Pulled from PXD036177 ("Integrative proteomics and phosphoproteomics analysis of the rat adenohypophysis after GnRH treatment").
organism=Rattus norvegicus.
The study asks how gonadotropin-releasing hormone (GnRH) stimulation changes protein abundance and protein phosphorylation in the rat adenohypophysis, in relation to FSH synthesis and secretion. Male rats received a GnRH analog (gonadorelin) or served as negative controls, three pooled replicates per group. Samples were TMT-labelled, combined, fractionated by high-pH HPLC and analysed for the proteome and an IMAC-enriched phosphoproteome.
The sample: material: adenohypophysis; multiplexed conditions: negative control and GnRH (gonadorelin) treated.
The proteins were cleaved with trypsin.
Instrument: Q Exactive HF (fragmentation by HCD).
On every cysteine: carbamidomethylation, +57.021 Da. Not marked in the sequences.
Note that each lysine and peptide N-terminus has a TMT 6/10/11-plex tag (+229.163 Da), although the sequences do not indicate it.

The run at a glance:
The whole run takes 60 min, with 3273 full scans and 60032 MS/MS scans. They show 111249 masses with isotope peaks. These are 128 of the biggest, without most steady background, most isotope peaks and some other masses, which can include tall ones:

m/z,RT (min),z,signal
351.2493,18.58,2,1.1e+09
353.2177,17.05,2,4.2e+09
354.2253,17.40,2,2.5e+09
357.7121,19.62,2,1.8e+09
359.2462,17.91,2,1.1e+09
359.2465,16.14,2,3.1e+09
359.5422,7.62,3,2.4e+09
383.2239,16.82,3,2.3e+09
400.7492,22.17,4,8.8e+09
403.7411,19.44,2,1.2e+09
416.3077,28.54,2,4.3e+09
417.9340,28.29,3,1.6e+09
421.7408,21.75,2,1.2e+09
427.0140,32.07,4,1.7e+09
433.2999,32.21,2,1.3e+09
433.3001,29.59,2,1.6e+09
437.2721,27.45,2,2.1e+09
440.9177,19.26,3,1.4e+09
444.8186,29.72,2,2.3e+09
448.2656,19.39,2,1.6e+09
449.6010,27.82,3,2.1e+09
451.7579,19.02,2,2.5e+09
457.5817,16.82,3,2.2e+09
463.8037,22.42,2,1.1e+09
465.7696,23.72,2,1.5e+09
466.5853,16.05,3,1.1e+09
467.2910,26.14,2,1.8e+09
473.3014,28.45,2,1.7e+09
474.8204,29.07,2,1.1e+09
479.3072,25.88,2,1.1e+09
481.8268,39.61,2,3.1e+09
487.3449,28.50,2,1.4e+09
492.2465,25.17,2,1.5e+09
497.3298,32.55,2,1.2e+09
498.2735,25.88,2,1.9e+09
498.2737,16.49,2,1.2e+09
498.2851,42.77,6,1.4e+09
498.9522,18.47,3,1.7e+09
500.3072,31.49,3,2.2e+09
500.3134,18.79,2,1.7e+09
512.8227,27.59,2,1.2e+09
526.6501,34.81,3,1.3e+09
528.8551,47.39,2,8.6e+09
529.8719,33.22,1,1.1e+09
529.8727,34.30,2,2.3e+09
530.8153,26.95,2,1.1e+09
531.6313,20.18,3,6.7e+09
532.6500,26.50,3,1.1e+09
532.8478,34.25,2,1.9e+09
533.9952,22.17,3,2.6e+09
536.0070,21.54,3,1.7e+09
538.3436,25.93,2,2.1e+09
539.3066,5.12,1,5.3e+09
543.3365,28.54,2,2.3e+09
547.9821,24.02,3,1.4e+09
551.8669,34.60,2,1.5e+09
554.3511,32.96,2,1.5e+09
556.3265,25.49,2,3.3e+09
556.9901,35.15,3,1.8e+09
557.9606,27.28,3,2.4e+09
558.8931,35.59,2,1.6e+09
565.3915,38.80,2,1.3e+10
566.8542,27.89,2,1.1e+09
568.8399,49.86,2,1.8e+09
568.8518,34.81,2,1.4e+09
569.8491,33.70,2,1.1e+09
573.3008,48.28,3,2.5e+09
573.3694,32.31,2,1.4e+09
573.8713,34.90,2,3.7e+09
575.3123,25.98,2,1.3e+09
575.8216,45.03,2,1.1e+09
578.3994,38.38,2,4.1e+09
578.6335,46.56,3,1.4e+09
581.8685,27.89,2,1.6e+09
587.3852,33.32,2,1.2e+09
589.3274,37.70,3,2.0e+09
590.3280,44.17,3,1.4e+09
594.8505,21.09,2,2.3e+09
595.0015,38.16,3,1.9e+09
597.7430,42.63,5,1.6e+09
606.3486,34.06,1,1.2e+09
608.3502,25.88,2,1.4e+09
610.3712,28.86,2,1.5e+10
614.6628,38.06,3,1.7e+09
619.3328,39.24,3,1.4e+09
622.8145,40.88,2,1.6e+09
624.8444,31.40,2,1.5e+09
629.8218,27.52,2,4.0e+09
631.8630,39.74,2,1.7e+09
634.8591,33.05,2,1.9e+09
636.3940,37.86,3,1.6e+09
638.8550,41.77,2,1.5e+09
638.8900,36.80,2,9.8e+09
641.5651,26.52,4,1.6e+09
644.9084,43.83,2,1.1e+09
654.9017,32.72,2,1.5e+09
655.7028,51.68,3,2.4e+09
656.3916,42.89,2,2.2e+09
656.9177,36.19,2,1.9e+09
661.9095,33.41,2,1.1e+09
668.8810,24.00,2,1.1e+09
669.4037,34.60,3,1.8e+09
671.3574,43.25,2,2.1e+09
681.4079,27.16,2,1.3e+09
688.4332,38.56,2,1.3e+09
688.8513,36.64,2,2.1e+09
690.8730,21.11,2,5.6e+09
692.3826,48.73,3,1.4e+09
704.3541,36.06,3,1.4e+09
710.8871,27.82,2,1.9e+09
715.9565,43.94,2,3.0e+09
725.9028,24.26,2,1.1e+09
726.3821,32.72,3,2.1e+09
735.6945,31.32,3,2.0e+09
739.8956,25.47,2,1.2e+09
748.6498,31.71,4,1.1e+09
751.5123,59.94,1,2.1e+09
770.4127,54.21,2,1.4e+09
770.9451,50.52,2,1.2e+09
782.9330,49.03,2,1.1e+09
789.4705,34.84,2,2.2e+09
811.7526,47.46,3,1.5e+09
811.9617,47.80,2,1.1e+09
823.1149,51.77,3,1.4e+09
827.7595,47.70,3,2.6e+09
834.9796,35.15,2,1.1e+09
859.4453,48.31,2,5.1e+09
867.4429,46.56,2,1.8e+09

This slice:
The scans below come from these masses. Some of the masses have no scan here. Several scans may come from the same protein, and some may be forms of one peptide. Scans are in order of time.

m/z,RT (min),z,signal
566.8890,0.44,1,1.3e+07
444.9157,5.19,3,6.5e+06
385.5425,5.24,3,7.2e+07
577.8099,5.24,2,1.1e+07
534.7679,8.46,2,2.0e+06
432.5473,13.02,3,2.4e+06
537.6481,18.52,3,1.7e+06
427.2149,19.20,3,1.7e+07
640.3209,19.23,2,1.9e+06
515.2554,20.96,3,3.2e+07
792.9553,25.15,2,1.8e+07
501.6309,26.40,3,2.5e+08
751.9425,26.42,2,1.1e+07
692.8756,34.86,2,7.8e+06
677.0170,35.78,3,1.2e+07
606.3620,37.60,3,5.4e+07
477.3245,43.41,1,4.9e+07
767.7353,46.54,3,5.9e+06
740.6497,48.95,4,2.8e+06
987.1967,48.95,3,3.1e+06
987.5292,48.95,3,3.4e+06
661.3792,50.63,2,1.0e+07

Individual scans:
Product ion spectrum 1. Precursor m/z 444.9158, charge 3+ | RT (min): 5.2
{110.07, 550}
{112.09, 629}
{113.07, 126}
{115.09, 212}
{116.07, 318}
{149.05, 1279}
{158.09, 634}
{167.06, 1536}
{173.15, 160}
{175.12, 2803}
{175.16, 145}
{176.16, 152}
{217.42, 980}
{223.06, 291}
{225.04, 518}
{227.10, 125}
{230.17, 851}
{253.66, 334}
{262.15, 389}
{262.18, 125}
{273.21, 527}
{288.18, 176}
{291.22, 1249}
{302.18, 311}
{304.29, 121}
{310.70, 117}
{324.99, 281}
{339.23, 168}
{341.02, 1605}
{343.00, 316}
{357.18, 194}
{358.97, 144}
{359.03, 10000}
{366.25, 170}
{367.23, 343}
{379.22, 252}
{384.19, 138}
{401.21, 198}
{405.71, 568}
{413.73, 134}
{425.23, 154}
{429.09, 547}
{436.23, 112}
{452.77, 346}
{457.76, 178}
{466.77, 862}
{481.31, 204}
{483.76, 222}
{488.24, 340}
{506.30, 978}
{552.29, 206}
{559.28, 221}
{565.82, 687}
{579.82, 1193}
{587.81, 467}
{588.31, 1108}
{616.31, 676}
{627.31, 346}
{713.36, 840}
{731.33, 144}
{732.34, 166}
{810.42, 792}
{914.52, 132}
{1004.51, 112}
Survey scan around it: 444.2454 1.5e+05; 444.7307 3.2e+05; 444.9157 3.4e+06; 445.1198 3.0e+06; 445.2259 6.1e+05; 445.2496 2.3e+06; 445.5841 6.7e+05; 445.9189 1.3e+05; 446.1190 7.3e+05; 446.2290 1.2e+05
Peptide call: HRPPGASPER
Probability correct: 99%
From: Mannosyl-oligosaccharide glucosidase (Mogs, O88941)
Annotation: 110.07 is imm. H; 112.09 is imm. R-NH3; 158.09 is y1-NH3; 175.12 is y1; 230.17 is intact tag; 253.66 is b2-NH3^2; 302.18 is b3-NH3^2; 310.70 is b3^2; 339.23 is a1; 357.18 is y7^2; 367.23 is b1; 379.22 is b5-NH3^2; 384.19 is y3-NH3; 401.21 is y3; 405.71 is y8^2; 457.76 is b7-H2O^2; 466.77 is b7^2; 483.76 is y9^2; 488.24 is y4; 506.30 is b2-NH3; 559.28 is y5; 579.82 is b9^2; 616.31 is y6; 713.36 is y7; 810.42 is y8; 914.52 is b7-H2O

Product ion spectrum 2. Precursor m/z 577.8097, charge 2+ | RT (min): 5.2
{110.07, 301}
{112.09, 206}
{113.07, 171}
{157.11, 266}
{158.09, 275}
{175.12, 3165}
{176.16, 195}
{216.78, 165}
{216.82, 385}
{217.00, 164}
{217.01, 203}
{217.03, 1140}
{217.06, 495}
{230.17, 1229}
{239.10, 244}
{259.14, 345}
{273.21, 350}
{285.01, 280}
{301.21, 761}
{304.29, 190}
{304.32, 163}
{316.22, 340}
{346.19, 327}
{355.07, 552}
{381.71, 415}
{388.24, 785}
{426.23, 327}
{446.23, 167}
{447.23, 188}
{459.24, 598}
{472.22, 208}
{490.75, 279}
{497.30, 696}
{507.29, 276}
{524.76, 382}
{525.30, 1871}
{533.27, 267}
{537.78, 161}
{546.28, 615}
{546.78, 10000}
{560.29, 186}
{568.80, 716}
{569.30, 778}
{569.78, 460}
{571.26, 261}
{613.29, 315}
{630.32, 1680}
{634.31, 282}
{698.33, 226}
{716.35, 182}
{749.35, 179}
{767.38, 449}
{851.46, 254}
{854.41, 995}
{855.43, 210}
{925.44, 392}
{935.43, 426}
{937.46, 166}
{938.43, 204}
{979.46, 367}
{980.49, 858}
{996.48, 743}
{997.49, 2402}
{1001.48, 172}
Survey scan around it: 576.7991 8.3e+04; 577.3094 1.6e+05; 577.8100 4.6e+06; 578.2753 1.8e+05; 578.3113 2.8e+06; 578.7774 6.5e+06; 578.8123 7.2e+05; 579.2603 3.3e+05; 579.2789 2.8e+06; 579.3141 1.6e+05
Peptide call: ASHPSAAER
Probability correct: 99%
From: Mannosyl-oligosaccharide glucosidase (Mogs, O88941)
Annotation: 110.07 is imm. H; 112.09 is imm. R-NH3; 157.11 is y1-H2O; 158.09 is y1-NH3; 175.12 is y1; 230.17 is intact tag; 273.21 is a1; 301.21 is b1; 346.19 is b5-H2O^2; 381.71 is b6-H2O^2; 388.24 is b2; 426.23 is b7^2; 446.23 is y4; 490.75 is b8^2; 497.30 is a3; 507.29 is b3-H2O; 525.30 is b3; 533.27 is y5; 568.80 is precursor-H2O^2; 569.30 is precursor-NH3^2; 613.29 is y6-NH3; 630.32 is y6; 767.38 is y7; 851.46 is b7; 854.41 is y8; 980.49 is b8

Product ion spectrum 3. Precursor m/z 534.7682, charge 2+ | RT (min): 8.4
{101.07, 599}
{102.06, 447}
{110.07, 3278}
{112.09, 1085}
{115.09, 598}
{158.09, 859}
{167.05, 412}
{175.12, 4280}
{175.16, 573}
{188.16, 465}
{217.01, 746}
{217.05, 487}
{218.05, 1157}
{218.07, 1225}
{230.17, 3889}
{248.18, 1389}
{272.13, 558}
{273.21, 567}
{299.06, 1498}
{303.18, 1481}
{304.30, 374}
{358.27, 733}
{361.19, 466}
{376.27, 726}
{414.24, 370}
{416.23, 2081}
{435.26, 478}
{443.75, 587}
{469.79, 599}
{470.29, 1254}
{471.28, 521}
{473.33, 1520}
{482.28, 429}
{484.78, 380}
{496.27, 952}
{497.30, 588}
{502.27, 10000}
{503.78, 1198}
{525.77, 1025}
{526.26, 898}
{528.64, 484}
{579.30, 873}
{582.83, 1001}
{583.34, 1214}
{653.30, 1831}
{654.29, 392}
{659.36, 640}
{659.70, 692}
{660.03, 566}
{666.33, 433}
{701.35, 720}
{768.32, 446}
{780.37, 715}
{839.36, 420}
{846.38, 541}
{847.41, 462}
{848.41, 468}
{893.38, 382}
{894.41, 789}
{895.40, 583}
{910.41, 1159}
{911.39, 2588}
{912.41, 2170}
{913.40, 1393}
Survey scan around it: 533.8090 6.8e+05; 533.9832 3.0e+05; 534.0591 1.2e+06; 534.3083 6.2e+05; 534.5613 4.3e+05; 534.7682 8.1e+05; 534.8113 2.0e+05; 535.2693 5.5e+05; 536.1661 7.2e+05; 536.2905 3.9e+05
Peptide call: ADYSNNR
Probability correct: 99%
From: Beta-glucuronidase (Gusb, P06760)
Annotation: 112.09 is imm. R-NH3; 158.09 is y1-NH3; 175.12 is y1; 230.17 is intact tag; 272.13 is y2-NH3; 273.21 is a1; 416.23 is b2; 525.77 is precursor-H2O^2; 526.26 is precursor-NH3^2; 579.30 is b3; 653.30 is y5; 666.33 is b4; 780.37 is b5; 894.41 is b6

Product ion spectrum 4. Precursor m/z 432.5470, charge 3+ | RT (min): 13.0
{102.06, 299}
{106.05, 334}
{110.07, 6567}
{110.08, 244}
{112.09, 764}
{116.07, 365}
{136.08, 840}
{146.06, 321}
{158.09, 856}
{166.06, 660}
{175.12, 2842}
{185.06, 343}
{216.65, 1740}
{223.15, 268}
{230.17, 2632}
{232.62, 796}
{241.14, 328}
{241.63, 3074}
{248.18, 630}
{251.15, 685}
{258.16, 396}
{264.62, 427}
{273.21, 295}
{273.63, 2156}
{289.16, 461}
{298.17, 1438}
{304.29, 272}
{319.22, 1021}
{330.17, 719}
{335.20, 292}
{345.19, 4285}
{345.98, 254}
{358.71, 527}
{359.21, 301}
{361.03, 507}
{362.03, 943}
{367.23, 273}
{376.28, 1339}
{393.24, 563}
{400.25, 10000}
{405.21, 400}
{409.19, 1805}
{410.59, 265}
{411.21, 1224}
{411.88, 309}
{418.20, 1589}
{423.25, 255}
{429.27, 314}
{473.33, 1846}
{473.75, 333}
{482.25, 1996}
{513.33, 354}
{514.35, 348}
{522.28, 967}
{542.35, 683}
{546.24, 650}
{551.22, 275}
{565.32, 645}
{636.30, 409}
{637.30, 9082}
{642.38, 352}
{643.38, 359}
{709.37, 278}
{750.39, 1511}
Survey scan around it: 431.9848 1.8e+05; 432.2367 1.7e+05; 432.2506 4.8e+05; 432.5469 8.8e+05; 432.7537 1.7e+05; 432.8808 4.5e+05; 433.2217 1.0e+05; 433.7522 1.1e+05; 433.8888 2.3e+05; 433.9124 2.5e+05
Peptide call: YEDIHSM(+15.99)R
Probability correct: 99%
From: TBC1 domain family member 8B (Tbc1d8b, A0A0G2K9M5)
Annotation: 102.06 is imm. E; 110.07 is imm. H; 112.09 is imm. R-NH3; 136.08 is imm. Y; 158.09 is y1-NH3; 175.12 is y1; 230.17 is intact tag; 241.63 is y4-CH4SO^2; 258.16 is y2-CH4SO; 264.62 is y4-H2O^2; 273.63 is y4^2; 298.17 is y5-CH4SO^2; 330.17 is y5^2; 345.19 is y3-CH4SO; 393.24 is b1; 409.19 is y3; 482.25 is y4-CH4SO; 522.28 is b2; 546.24 is y4; 637.30 is b3; 750.39 is b4

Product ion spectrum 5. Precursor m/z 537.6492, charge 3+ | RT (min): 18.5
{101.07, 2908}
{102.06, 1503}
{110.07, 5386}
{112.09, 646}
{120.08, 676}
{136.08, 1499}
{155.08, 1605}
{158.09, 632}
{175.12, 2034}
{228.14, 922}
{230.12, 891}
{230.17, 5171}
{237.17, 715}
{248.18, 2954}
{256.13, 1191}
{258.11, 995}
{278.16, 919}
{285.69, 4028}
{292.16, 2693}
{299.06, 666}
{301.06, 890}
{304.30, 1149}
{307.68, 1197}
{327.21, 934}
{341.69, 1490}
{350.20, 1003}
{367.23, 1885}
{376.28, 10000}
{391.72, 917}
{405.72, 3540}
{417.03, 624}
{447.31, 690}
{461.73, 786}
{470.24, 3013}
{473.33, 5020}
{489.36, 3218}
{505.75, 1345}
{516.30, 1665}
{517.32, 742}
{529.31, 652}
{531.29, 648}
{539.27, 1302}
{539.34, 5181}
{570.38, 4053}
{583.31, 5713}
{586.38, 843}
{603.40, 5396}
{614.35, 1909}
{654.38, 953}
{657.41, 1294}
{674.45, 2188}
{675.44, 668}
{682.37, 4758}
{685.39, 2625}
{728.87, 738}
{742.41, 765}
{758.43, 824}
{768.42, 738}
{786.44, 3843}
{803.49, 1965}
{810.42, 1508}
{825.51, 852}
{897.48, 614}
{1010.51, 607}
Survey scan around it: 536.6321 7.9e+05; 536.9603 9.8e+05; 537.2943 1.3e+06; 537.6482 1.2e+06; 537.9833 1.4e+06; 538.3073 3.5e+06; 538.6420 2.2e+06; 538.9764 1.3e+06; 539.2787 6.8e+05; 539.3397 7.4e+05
Peptide call: AQQGATPGTPPK
Probability correct: 99%
From: Mannosyl-oligosaccharide glucosidase (Mogs, O88941)
Annotation: 101.07 is imm. Q; 230.12 is int. GAT; 230.17 is intact tag; 237.17 is y2^2; 256.13 is int. TPG; 285.69 is y3^2; 327.21 is y4-H2O^2; 376.28 is y1; 473.33 is y2; 570.38 is y3; 614.35 is b4; 685.39 is b5; 768.42 is b6-H2O; 786.44 is b6; 825.51 is y6

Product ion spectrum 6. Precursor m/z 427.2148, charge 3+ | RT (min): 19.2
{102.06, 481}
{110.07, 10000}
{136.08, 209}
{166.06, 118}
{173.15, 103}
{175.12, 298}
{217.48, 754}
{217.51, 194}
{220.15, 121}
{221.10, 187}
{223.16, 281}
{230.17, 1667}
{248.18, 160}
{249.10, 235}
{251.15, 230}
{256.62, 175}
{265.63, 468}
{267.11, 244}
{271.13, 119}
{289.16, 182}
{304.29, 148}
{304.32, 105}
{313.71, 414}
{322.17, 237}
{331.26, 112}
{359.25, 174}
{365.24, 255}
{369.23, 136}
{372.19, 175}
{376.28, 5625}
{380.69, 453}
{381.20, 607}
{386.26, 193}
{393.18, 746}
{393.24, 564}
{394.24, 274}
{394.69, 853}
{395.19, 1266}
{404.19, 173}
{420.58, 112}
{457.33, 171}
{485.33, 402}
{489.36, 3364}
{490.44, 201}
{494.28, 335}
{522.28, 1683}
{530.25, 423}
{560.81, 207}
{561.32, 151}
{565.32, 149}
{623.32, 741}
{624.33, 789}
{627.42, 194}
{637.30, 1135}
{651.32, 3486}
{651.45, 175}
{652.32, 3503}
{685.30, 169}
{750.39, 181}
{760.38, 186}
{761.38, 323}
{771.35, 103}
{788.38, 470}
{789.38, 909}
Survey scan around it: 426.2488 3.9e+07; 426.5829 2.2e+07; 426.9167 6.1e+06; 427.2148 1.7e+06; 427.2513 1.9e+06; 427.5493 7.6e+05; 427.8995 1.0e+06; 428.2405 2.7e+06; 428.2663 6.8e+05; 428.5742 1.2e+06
Relative to scan 4, the neutral mass is about 16.00 Da lighter. The peaks in common include that scan's b2, b3, b4 and y1. Shifted by that mass, divided by the ion's charge: scan 4's y4 to 530.25, y4^2 to 265.63, y5^2 to 322.17.
Peptide call: YEDIHSMR
Probability correct: 95%
From: TBC1 domain family member 8B (Tbc1d8b, A0A0G2K9M5)
Annotation: 102.06 is imm. E; 110.07 is imm. H; 136.08 is imm. Y; 175.12 is y1; 230.17 is intact tag; 256.62 is y4-H2O^2; 265.63 is y4^2; 322.17 is y5^2; 365.24 is a1; 494.28 is a2; 522.28 is b2; 530.25 is y4; 637.30 is b3; 750.39 is b4

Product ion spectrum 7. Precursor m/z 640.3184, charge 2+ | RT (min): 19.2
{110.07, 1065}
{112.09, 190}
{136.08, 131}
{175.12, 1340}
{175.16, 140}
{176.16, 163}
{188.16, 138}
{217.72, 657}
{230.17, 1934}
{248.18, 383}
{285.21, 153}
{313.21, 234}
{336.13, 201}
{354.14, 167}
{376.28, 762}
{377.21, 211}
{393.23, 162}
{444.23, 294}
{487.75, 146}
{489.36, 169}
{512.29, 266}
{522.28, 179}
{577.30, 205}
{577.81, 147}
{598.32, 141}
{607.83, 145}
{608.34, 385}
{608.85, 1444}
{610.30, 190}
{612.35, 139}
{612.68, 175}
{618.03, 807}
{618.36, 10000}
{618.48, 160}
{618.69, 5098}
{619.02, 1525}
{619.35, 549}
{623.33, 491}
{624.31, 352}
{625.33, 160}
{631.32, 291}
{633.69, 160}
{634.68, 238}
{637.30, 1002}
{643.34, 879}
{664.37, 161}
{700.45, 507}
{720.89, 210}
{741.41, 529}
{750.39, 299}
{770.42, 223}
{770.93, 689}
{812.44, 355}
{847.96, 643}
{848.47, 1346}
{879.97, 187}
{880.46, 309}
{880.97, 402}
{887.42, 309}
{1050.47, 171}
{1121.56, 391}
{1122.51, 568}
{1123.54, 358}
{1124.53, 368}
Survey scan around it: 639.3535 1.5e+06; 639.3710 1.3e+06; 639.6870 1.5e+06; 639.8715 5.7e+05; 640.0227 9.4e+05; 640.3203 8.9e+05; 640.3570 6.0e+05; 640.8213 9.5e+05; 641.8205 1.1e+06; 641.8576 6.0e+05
Same neutral mass as scan 6, in a different charge state and at about the same time. The peaks in common include scan 6's b2, b3, b4 and y1.
Peptide call: YEDIHSMR
Probability correct: 90%
From: TBC1 domain family member 8B (Tbc1d8b, A0A0G2K9M5)
Annotation: 110.07 is imm. H; 112.09 is imm. R-NH3; 136.08 is imm. Y; 175.12 is y1; 230.17 is intact tag; 393.23 is b1; 444.23 is b5^2; 487.75 is b6^2; 522.28 is b2; 631.32 is precursor-H2O^2; 637.30 is b3; 643.34 is y5; 750.39 is b4

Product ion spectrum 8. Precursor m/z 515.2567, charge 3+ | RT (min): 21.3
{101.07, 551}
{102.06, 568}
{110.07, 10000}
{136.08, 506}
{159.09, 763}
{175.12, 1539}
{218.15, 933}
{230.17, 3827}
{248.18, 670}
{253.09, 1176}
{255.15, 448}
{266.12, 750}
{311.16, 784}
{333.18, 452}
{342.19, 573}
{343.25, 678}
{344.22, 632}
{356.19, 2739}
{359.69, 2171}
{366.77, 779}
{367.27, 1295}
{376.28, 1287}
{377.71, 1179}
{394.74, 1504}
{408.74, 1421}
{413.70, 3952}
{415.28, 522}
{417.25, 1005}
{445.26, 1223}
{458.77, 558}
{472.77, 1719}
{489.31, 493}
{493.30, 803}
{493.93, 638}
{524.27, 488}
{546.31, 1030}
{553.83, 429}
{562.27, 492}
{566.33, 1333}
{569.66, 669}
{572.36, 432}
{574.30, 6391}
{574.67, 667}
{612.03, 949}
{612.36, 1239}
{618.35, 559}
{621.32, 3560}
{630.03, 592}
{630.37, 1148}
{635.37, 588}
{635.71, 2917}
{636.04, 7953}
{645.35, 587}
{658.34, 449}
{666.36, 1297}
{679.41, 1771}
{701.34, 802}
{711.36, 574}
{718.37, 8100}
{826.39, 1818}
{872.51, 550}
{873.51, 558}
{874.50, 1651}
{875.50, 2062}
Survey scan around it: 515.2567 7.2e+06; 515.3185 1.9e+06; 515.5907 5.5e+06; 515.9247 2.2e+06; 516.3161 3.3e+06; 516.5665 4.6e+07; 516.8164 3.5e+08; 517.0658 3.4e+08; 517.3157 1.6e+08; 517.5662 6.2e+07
Peptide call: NTEHDPPYWR
Probability correct: 99%
From: Mannosyl-oligosaccharide glucosidase (Mogs, O88941)
Annotation: 102.06 is imm. E; 110.07 is imm. H; 136.08 is imm. Y; 159.09 is imm. W; 175.12 is y1; 230.17 is intact tag; 253.09 is int. HD; 311.16 is y4^2; 344.22 is b1; 356.19 is b4^2; 359.69 is y5^2; 413.70 is b5^2; 445.26 is b2; 524.27 is y3; 546.31 is a3; 574.30 is b3; 621.32 is y4; 701.34 is y5-NH3; 711.36 is b4; 718.37 is y5; 826.39 is b5

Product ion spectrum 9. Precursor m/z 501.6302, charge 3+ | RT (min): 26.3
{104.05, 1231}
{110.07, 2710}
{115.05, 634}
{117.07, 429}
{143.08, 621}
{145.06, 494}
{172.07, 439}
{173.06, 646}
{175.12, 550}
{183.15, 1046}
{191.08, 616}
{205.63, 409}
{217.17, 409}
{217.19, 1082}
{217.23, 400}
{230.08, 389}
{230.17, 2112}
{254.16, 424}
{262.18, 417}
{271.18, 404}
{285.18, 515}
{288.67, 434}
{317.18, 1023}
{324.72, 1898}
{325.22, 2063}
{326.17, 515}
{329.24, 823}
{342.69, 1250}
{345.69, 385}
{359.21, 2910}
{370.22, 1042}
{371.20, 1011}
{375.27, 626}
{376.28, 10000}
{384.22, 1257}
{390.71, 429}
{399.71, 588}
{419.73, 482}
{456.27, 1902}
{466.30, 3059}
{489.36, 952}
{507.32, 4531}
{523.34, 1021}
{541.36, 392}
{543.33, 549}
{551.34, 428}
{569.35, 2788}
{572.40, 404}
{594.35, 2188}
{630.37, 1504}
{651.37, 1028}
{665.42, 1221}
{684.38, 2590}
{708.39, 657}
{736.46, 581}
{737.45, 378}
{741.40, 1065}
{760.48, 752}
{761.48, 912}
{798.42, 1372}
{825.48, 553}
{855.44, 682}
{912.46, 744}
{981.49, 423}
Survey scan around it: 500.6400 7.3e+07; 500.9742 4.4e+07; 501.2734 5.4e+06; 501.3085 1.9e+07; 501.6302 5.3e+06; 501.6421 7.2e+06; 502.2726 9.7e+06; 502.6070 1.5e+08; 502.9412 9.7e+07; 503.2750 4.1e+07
Peptide call: ALESHAAAFK
Probability correct: 98%
From: Mannosyl-oligosaccharide glucosidase (Mogs, O88941)
Annotation: 110.07 is imm. H; 230.17 is intact tag; 262.18 is y2^2; 376.28 is y1; 384.22 is b5^2; 419.73 is b6^2; 523.34 is y2; 543.33 is b3; 630.37 is b4; 665.42 is y4

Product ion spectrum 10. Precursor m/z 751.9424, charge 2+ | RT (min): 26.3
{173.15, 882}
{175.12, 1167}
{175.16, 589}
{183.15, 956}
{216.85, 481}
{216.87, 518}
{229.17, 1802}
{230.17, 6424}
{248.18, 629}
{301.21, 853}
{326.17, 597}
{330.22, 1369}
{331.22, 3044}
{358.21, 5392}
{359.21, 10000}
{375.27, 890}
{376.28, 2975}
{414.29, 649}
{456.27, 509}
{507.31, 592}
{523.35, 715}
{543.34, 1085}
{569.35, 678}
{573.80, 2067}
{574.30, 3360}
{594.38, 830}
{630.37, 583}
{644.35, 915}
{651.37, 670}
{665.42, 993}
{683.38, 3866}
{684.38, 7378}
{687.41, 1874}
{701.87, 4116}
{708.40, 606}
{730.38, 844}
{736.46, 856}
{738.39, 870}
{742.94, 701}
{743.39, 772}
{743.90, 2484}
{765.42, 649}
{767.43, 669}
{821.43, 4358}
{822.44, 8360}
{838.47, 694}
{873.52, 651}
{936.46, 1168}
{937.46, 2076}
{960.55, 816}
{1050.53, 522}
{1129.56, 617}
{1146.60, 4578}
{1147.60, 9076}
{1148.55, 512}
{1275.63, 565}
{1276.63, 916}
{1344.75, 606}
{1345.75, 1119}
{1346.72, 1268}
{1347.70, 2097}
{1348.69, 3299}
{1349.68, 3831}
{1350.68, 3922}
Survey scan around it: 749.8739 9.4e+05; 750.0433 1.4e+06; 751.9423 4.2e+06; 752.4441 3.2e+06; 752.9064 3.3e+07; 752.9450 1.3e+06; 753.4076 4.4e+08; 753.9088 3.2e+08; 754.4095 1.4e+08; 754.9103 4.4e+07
Same neutral mass as scan 9, at another charge and at about the same time. The peaks in common include that scan's b3, b4, y1, y2 and y4.
Peptide call: ALESHAAAFK
Probability correct: 90%
From: Mannosyl-oligosaccharide glucosidase (Mogs, O88941)
Annotation: 230.17 is intact tag; 301.21 is b1; 376.28 is y1; 414.29 is b2; 523.35 is y2; 543.34 is b3; 594.38 is y3; 630.37 is b4; 665.42 is y4; 736.46 is y5; 742.94 is precursor-H2O^2; 767.43 is b5; 838.47 is b6; 873.52 is y6; 960.55 is y7

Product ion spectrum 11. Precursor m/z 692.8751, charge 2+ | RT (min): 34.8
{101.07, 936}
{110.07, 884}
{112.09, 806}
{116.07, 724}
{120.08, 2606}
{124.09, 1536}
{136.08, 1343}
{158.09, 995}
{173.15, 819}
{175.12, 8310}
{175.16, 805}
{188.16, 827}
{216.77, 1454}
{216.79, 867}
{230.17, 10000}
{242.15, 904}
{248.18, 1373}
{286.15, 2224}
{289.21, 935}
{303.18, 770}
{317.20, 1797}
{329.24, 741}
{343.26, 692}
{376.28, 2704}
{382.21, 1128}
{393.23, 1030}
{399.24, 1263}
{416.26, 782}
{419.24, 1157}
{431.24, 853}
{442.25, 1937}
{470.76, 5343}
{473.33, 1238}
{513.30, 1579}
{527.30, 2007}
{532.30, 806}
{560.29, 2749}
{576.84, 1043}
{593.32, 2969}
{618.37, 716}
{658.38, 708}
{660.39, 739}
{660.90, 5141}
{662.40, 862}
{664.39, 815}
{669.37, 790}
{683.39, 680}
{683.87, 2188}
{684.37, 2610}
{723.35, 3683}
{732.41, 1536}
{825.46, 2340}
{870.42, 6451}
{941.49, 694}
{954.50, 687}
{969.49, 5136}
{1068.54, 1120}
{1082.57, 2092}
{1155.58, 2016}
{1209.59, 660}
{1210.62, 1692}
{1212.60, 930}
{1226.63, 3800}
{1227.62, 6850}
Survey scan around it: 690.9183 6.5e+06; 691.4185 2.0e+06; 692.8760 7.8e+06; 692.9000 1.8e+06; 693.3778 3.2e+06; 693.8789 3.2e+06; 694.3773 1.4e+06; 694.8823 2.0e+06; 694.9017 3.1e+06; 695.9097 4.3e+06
Peptide call: SNEYFVLQR
Probability correct: 99%
From: TBC1 domain family member 8B (Tbc1d8b, A0A0G2K9M5)
Annotation: 101.07 is imm. Q; 112.09 is imm. R-NH3; 120.08 is imm. F; 136.08 is imm. Y; 158.09 is y1-NH3; 175.12 is y1; 230.17 is intact tag; 242.15 is int. LQ; 286.15 is y2-NH3; 289.21 is a1; 303.18 is y2; 317.20 is b1; 399.24 is y3-NH3; 416.26 is y3; 431.24 is b2; 532.30 is a3; 560.29 is b3; 662.40 is y5; 683.87 is precursor-H2O^2; 684.37 is precursor-NH3^2; 723.35 is b4; 825.46 is y6; 870.42 is b5; 941.49 is a6; 954.50 is y7; 969.49 is b6; 1068.54 is y8; 1082.57 is b7; 1210.62 is b8

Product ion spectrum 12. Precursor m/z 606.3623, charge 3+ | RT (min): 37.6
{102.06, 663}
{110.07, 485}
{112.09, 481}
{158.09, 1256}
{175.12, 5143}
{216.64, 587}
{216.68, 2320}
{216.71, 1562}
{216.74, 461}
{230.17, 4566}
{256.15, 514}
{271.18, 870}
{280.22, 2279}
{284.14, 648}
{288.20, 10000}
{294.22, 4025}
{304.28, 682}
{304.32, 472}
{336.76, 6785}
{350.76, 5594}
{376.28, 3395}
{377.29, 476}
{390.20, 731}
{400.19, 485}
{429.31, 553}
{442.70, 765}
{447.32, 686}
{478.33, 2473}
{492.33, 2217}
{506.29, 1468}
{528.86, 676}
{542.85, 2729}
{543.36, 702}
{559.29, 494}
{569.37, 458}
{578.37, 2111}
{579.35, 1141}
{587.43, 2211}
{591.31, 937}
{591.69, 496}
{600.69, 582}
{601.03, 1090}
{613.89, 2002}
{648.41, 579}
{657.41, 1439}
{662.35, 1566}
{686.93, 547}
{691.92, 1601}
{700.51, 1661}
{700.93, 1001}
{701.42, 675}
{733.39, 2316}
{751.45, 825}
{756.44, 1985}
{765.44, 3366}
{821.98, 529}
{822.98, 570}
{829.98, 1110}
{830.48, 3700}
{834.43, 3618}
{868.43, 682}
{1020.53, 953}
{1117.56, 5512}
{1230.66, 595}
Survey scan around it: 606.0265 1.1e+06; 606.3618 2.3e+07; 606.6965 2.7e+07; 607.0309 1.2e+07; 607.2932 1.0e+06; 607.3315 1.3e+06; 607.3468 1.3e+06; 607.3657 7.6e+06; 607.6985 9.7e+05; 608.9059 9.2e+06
Peptide call: KIPWTAASSELR
Probability correct: 99%
From: SRA stem-loop-interacting RNA-binding protein, mitochondrial (Slirp, D4A4W6)
Annotation: 102.06 is imm. E; 112.09 is imm. R-NH3; 158.09 is y1-NH3; 175.12 is y1; 230.17 is intact tag; 256.15 is int. PW-CO; 271.18 is y2-NH3; 284.14 is int. PW; 288.20 is y2; 294.22 is b1^2; 350.76 is b2^2; 492.33 is b4^2; 542.85 is b5^2; 559.29 is y10^2; 569.37 is b6-H2O^2; 578.37 is b6^2; 587.43 is b1; 591.31 is y5; 600.69 is precursor-NH3^3; 613.89 is b7^2; 648.41 is b8-H2O^2; 657.41 is b8^2; 662.35 is y6; 691.92 is b9-H2O^2; 700.51 is b2; 700.93 is b9^2; 733.39 is y7; 756.44 is b10-H2O^2; 765.44 is b10^2; 821.98 is b11^2; 834.43 is y8; 1020.53 is y9; 1117.56 is y10; 1230.66 is y11

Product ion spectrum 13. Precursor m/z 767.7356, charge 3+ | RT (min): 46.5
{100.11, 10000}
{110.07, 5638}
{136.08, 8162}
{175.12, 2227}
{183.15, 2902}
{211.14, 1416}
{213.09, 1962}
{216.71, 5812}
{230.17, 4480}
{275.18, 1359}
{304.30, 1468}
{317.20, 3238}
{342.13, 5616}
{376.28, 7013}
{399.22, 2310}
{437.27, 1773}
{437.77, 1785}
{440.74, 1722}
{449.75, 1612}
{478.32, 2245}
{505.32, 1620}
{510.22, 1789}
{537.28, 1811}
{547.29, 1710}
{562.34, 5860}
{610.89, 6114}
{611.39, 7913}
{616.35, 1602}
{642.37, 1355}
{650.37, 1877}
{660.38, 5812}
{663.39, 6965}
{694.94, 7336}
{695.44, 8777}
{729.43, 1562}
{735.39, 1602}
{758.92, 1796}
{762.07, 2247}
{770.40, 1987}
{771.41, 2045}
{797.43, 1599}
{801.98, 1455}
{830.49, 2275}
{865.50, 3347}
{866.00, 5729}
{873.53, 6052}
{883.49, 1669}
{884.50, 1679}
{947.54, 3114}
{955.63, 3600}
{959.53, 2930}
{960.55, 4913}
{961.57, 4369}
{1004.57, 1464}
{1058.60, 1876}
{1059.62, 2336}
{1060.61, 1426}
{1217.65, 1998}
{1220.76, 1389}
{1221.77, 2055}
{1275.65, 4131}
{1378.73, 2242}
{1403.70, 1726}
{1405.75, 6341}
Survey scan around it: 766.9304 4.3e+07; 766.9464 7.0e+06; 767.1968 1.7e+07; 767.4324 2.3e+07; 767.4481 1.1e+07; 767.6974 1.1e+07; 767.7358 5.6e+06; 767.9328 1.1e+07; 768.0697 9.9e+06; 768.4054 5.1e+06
Peptide call: ESTIHTQGCVETIAAWLR
Probability correct: 95%
From: CD63 antigen (Cd63, P28648)
Annotation: 110.07 is imm. H; 175.12 is y1; 230.17 is intact tag; 399.22 is b5^2; 440.74 is b6-H2O^2; 449.75 is b6^2; 547.29 is b3; 616.35 is y5; 642.37 is b4-H2O; 660.38 is b4; 729.43 is y6; 762.07 is precursor-NH3^3; 797.43 is b5; 830.49 is y7; 959.53 is y8; 1058.60 is y9; 1275.65 is y11; 1403.70 is y12
Further peaks fit a co-eluting peptide: ASKPLPPAPAPDEYLVSPITGEK, charge 4, m/z 766.95; its peaks: 376.28 is y1; 505.32 is y2; 562.34 is y3; 663.39 is y4; 873.53 is y6; 955.63 is b5; 960.55 is y7; 1059.62 is y8

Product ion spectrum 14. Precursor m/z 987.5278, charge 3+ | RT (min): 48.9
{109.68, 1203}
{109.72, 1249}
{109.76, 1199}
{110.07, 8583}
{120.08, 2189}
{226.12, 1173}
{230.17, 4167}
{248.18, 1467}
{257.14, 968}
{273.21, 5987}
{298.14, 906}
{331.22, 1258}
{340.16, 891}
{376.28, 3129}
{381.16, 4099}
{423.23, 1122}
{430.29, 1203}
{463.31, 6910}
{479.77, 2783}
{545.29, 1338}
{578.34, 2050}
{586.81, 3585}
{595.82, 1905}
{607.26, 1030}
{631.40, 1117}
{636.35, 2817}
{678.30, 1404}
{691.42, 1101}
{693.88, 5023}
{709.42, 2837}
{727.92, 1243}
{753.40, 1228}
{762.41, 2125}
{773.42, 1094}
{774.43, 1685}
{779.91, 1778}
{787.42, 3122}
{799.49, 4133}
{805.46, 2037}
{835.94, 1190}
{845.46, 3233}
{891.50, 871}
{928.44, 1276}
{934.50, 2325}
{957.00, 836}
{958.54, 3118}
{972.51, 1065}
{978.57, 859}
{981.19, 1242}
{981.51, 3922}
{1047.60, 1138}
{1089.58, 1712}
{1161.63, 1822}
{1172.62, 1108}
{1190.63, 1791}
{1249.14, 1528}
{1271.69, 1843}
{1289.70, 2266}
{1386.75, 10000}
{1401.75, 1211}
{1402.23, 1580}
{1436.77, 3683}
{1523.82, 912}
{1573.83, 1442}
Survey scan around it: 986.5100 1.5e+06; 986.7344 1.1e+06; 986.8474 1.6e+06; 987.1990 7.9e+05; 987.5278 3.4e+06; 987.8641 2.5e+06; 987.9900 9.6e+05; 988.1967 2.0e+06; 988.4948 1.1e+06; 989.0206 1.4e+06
Peptide call: TVNTEALMTVFHPQNLENLDSK selected as M+1
Probability correct: 99%
From: TBC1 domain family member 8B (Tbc1d8b, A0A0G2K9M5)
Annotation: 110.07 is imm. H; 120.08 is imm. F; 226.12 is int. PQ; 230.17 is intact tag; 331.22 is b1; 340.16 is int. PQN; 376.28 is y1; 430.29 is b2; 463.31 is y2; 578.34 is y3; 636.35 is y9-H2O^2; 691.42 is y4; 693.88 is y10^2; 753.40 is y11-H2O^2; 762.41 is y11^2; 774.43 is b5; 787.42 is b12^2; 805.46 is y5; 835.94 is b13^2; 845.46 is b6; 934.50 is y6; 957.00 is b15^2; 958.54 is b7; 981.19 is precursor-H2O^3; 981.51 is precursor-NH3^3; 1047.60 is y7; 1089.58 is b8; 1161.63 is y8; 1172.62 is b9-H2O; 1190.63 is b9; 1249.14 is b20^2; 1271.69 is b10-H2O; 1289.70 is b10; 1386.75 is y10; 1436.77 is b11; 1523.82 is y11; 1573.83 is b12

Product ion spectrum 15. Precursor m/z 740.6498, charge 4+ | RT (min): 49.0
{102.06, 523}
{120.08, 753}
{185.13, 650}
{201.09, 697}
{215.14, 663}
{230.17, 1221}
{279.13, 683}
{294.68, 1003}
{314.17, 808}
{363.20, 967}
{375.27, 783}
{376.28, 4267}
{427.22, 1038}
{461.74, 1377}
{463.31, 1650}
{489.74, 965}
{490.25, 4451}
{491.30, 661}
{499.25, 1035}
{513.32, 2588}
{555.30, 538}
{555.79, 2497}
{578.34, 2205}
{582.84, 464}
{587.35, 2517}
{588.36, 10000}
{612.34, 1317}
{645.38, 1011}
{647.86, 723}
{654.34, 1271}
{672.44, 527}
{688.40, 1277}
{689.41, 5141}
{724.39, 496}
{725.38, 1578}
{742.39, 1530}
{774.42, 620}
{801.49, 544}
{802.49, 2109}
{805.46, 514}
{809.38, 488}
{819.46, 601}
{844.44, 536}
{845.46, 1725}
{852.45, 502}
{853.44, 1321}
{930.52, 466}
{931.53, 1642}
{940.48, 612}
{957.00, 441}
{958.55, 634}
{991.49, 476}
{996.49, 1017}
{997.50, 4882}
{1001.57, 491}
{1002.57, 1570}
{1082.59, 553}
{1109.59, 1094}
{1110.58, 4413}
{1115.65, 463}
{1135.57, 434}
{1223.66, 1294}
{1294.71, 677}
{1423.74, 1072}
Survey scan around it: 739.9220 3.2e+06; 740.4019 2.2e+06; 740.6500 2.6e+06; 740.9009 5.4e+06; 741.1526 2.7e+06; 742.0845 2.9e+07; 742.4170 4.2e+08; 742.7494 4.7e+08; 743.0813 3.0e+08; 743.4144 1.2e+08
Peptide call: TVNTEALMTVFHPQNLENLDSK
Probability correct: 90%
From: TBC1 domain family member 8B (Tbc1d8b, A0A0G2K9M5)
Annotation: 102.06 is imm. E; 120.08 is imm. F; 230.17 is intact tag; 376.28 is y1; 463.31 is y2; 578.34 is y3; 645.38 is b4; 774.42 is b5; 805.46 is y5; 845.46 is b6; 957.00 is b15^2; 958.55 is b7

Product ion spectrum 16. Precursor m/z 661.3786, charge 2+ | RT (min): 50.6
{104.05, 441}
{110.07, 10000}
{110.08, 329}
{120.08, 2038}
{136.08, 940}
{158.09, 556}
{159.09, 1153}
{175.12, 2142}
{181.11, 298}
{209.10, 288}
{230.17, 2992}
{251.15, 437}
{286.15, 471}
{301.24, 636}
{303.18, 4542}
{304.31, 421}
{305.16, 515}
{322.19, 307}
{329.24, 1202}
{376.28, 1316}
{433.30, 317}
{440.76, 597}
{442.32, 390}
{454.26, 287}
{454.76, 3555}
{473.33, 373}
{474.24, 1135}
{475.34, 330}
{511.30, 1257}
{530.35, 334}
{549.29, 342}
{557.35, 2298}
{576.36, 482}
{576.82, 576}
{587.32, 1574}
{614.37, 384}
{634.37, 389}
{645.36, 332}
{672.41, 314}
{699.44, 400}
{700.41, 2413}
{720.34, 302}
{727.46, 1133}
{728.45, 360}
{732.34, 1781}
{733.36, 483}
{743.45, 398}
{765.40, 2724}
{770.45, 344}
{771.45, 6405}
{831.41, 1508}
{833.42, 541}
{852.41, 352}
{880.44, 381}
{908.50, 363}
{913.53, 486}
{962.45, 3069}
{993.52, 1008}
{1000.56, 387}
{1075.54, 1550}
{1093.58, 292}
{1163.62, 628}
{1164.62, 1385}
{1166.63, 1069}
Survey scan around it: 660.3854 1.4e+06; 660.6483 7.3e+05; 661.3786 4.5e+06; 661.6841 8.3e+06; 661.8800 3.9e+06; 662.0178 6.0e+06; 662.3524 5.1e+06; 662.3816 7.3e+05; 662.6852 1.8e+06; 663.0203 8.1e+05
Peptide call: VLDGLWSFR
Probability correct: 99%
From: Beta-glucuronidase (Gusb, P06760)
Annotation: 120.08 is imm. F; 158.09 is y1-NH3; 159.09 is imm. W; 175.12 is y1; 230.17 is intact tag; 301.24 is a1; 305.16 is y2-NH3; 322.19 is y2; 329.24 is b1; 442.32 is b2; 557.35 is b3; 614.37 is b4; 727.46 is b5; 765.40 is y6; 880.44 is y7; 913.53 is b6; 993.52 is y8; 1000.56 is b7

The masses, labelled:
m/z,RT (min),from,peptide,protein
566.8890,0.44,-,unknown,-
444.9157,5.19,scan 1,HRPPGASPER,Mogs
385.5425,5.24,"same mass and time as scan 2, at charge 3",ASHPSAAER,Mogs
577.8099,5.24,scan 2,ASHPSAAER,Mogs
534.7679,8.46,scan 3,ADYSNNR,Gusb
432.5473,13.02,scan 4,YEDIHSM(+15.99)R,Tbc1d8b
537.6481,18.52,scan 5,AQQGATPGTPPK,Mogs
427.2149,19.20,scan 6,YEDIHSMR,Tbc1d8b
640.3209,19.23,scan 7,YEDIHSMR,Tbc1d8b
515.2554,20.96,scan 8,NTEHDPPYWR,Mogs
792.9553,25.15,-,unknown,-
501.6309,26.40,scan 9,ALESHAAAFK,Mogs
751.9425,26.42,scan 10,ALESHAAAFK,Mogs
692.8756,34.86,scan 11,SNEYFVLQR,Tbc1d8b
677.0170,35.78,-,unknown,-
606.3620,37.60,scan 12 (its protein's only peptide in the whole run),KIPWTAASSELR,Slirp (rests on one peptide)
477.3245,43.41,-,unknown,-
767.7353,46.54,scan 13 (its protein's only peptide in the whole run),ESTIHTQGCVETIAAWLR,Cd63 (rests on one peptide)
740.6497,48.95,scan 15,TVNTEALMTVFHPQNLENLDSK,Tbc1d8b
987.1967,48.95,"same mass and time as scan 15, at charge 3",TVNTEALMTVFHPQNLENLDSK,Tbc1d8b
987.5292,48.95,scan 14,TVNTEALMTVFHPQNLENLDSK selected as M+1,Tbc1d8b
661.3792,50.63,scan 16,VLDGLWSFR,Gusb

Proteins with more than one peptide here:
- Scans 1, 2, 5, 8, 9 and 10: 5 peptides of Mannosyl-oligosaccharide glucosidase (Mogs, O88941). These scans cover residues 120-131, 286-295, 357-366, 585-593 and 739-748 of its 834 residues.
- Scans 3 and 16: 2 peptides of Beta-glucuronidase (Gusb, P06760). These scans cover residues 40-55 of its 648 residues.
- Scans 4, 6, 7, 11, 14 and 15: 3 peptides of TBC1 domain family member 8B (Tbc1d8b, A0A0G2K9M5). These scans cover residues 22-30, 428-449 and 761-768 of its 1122 residues.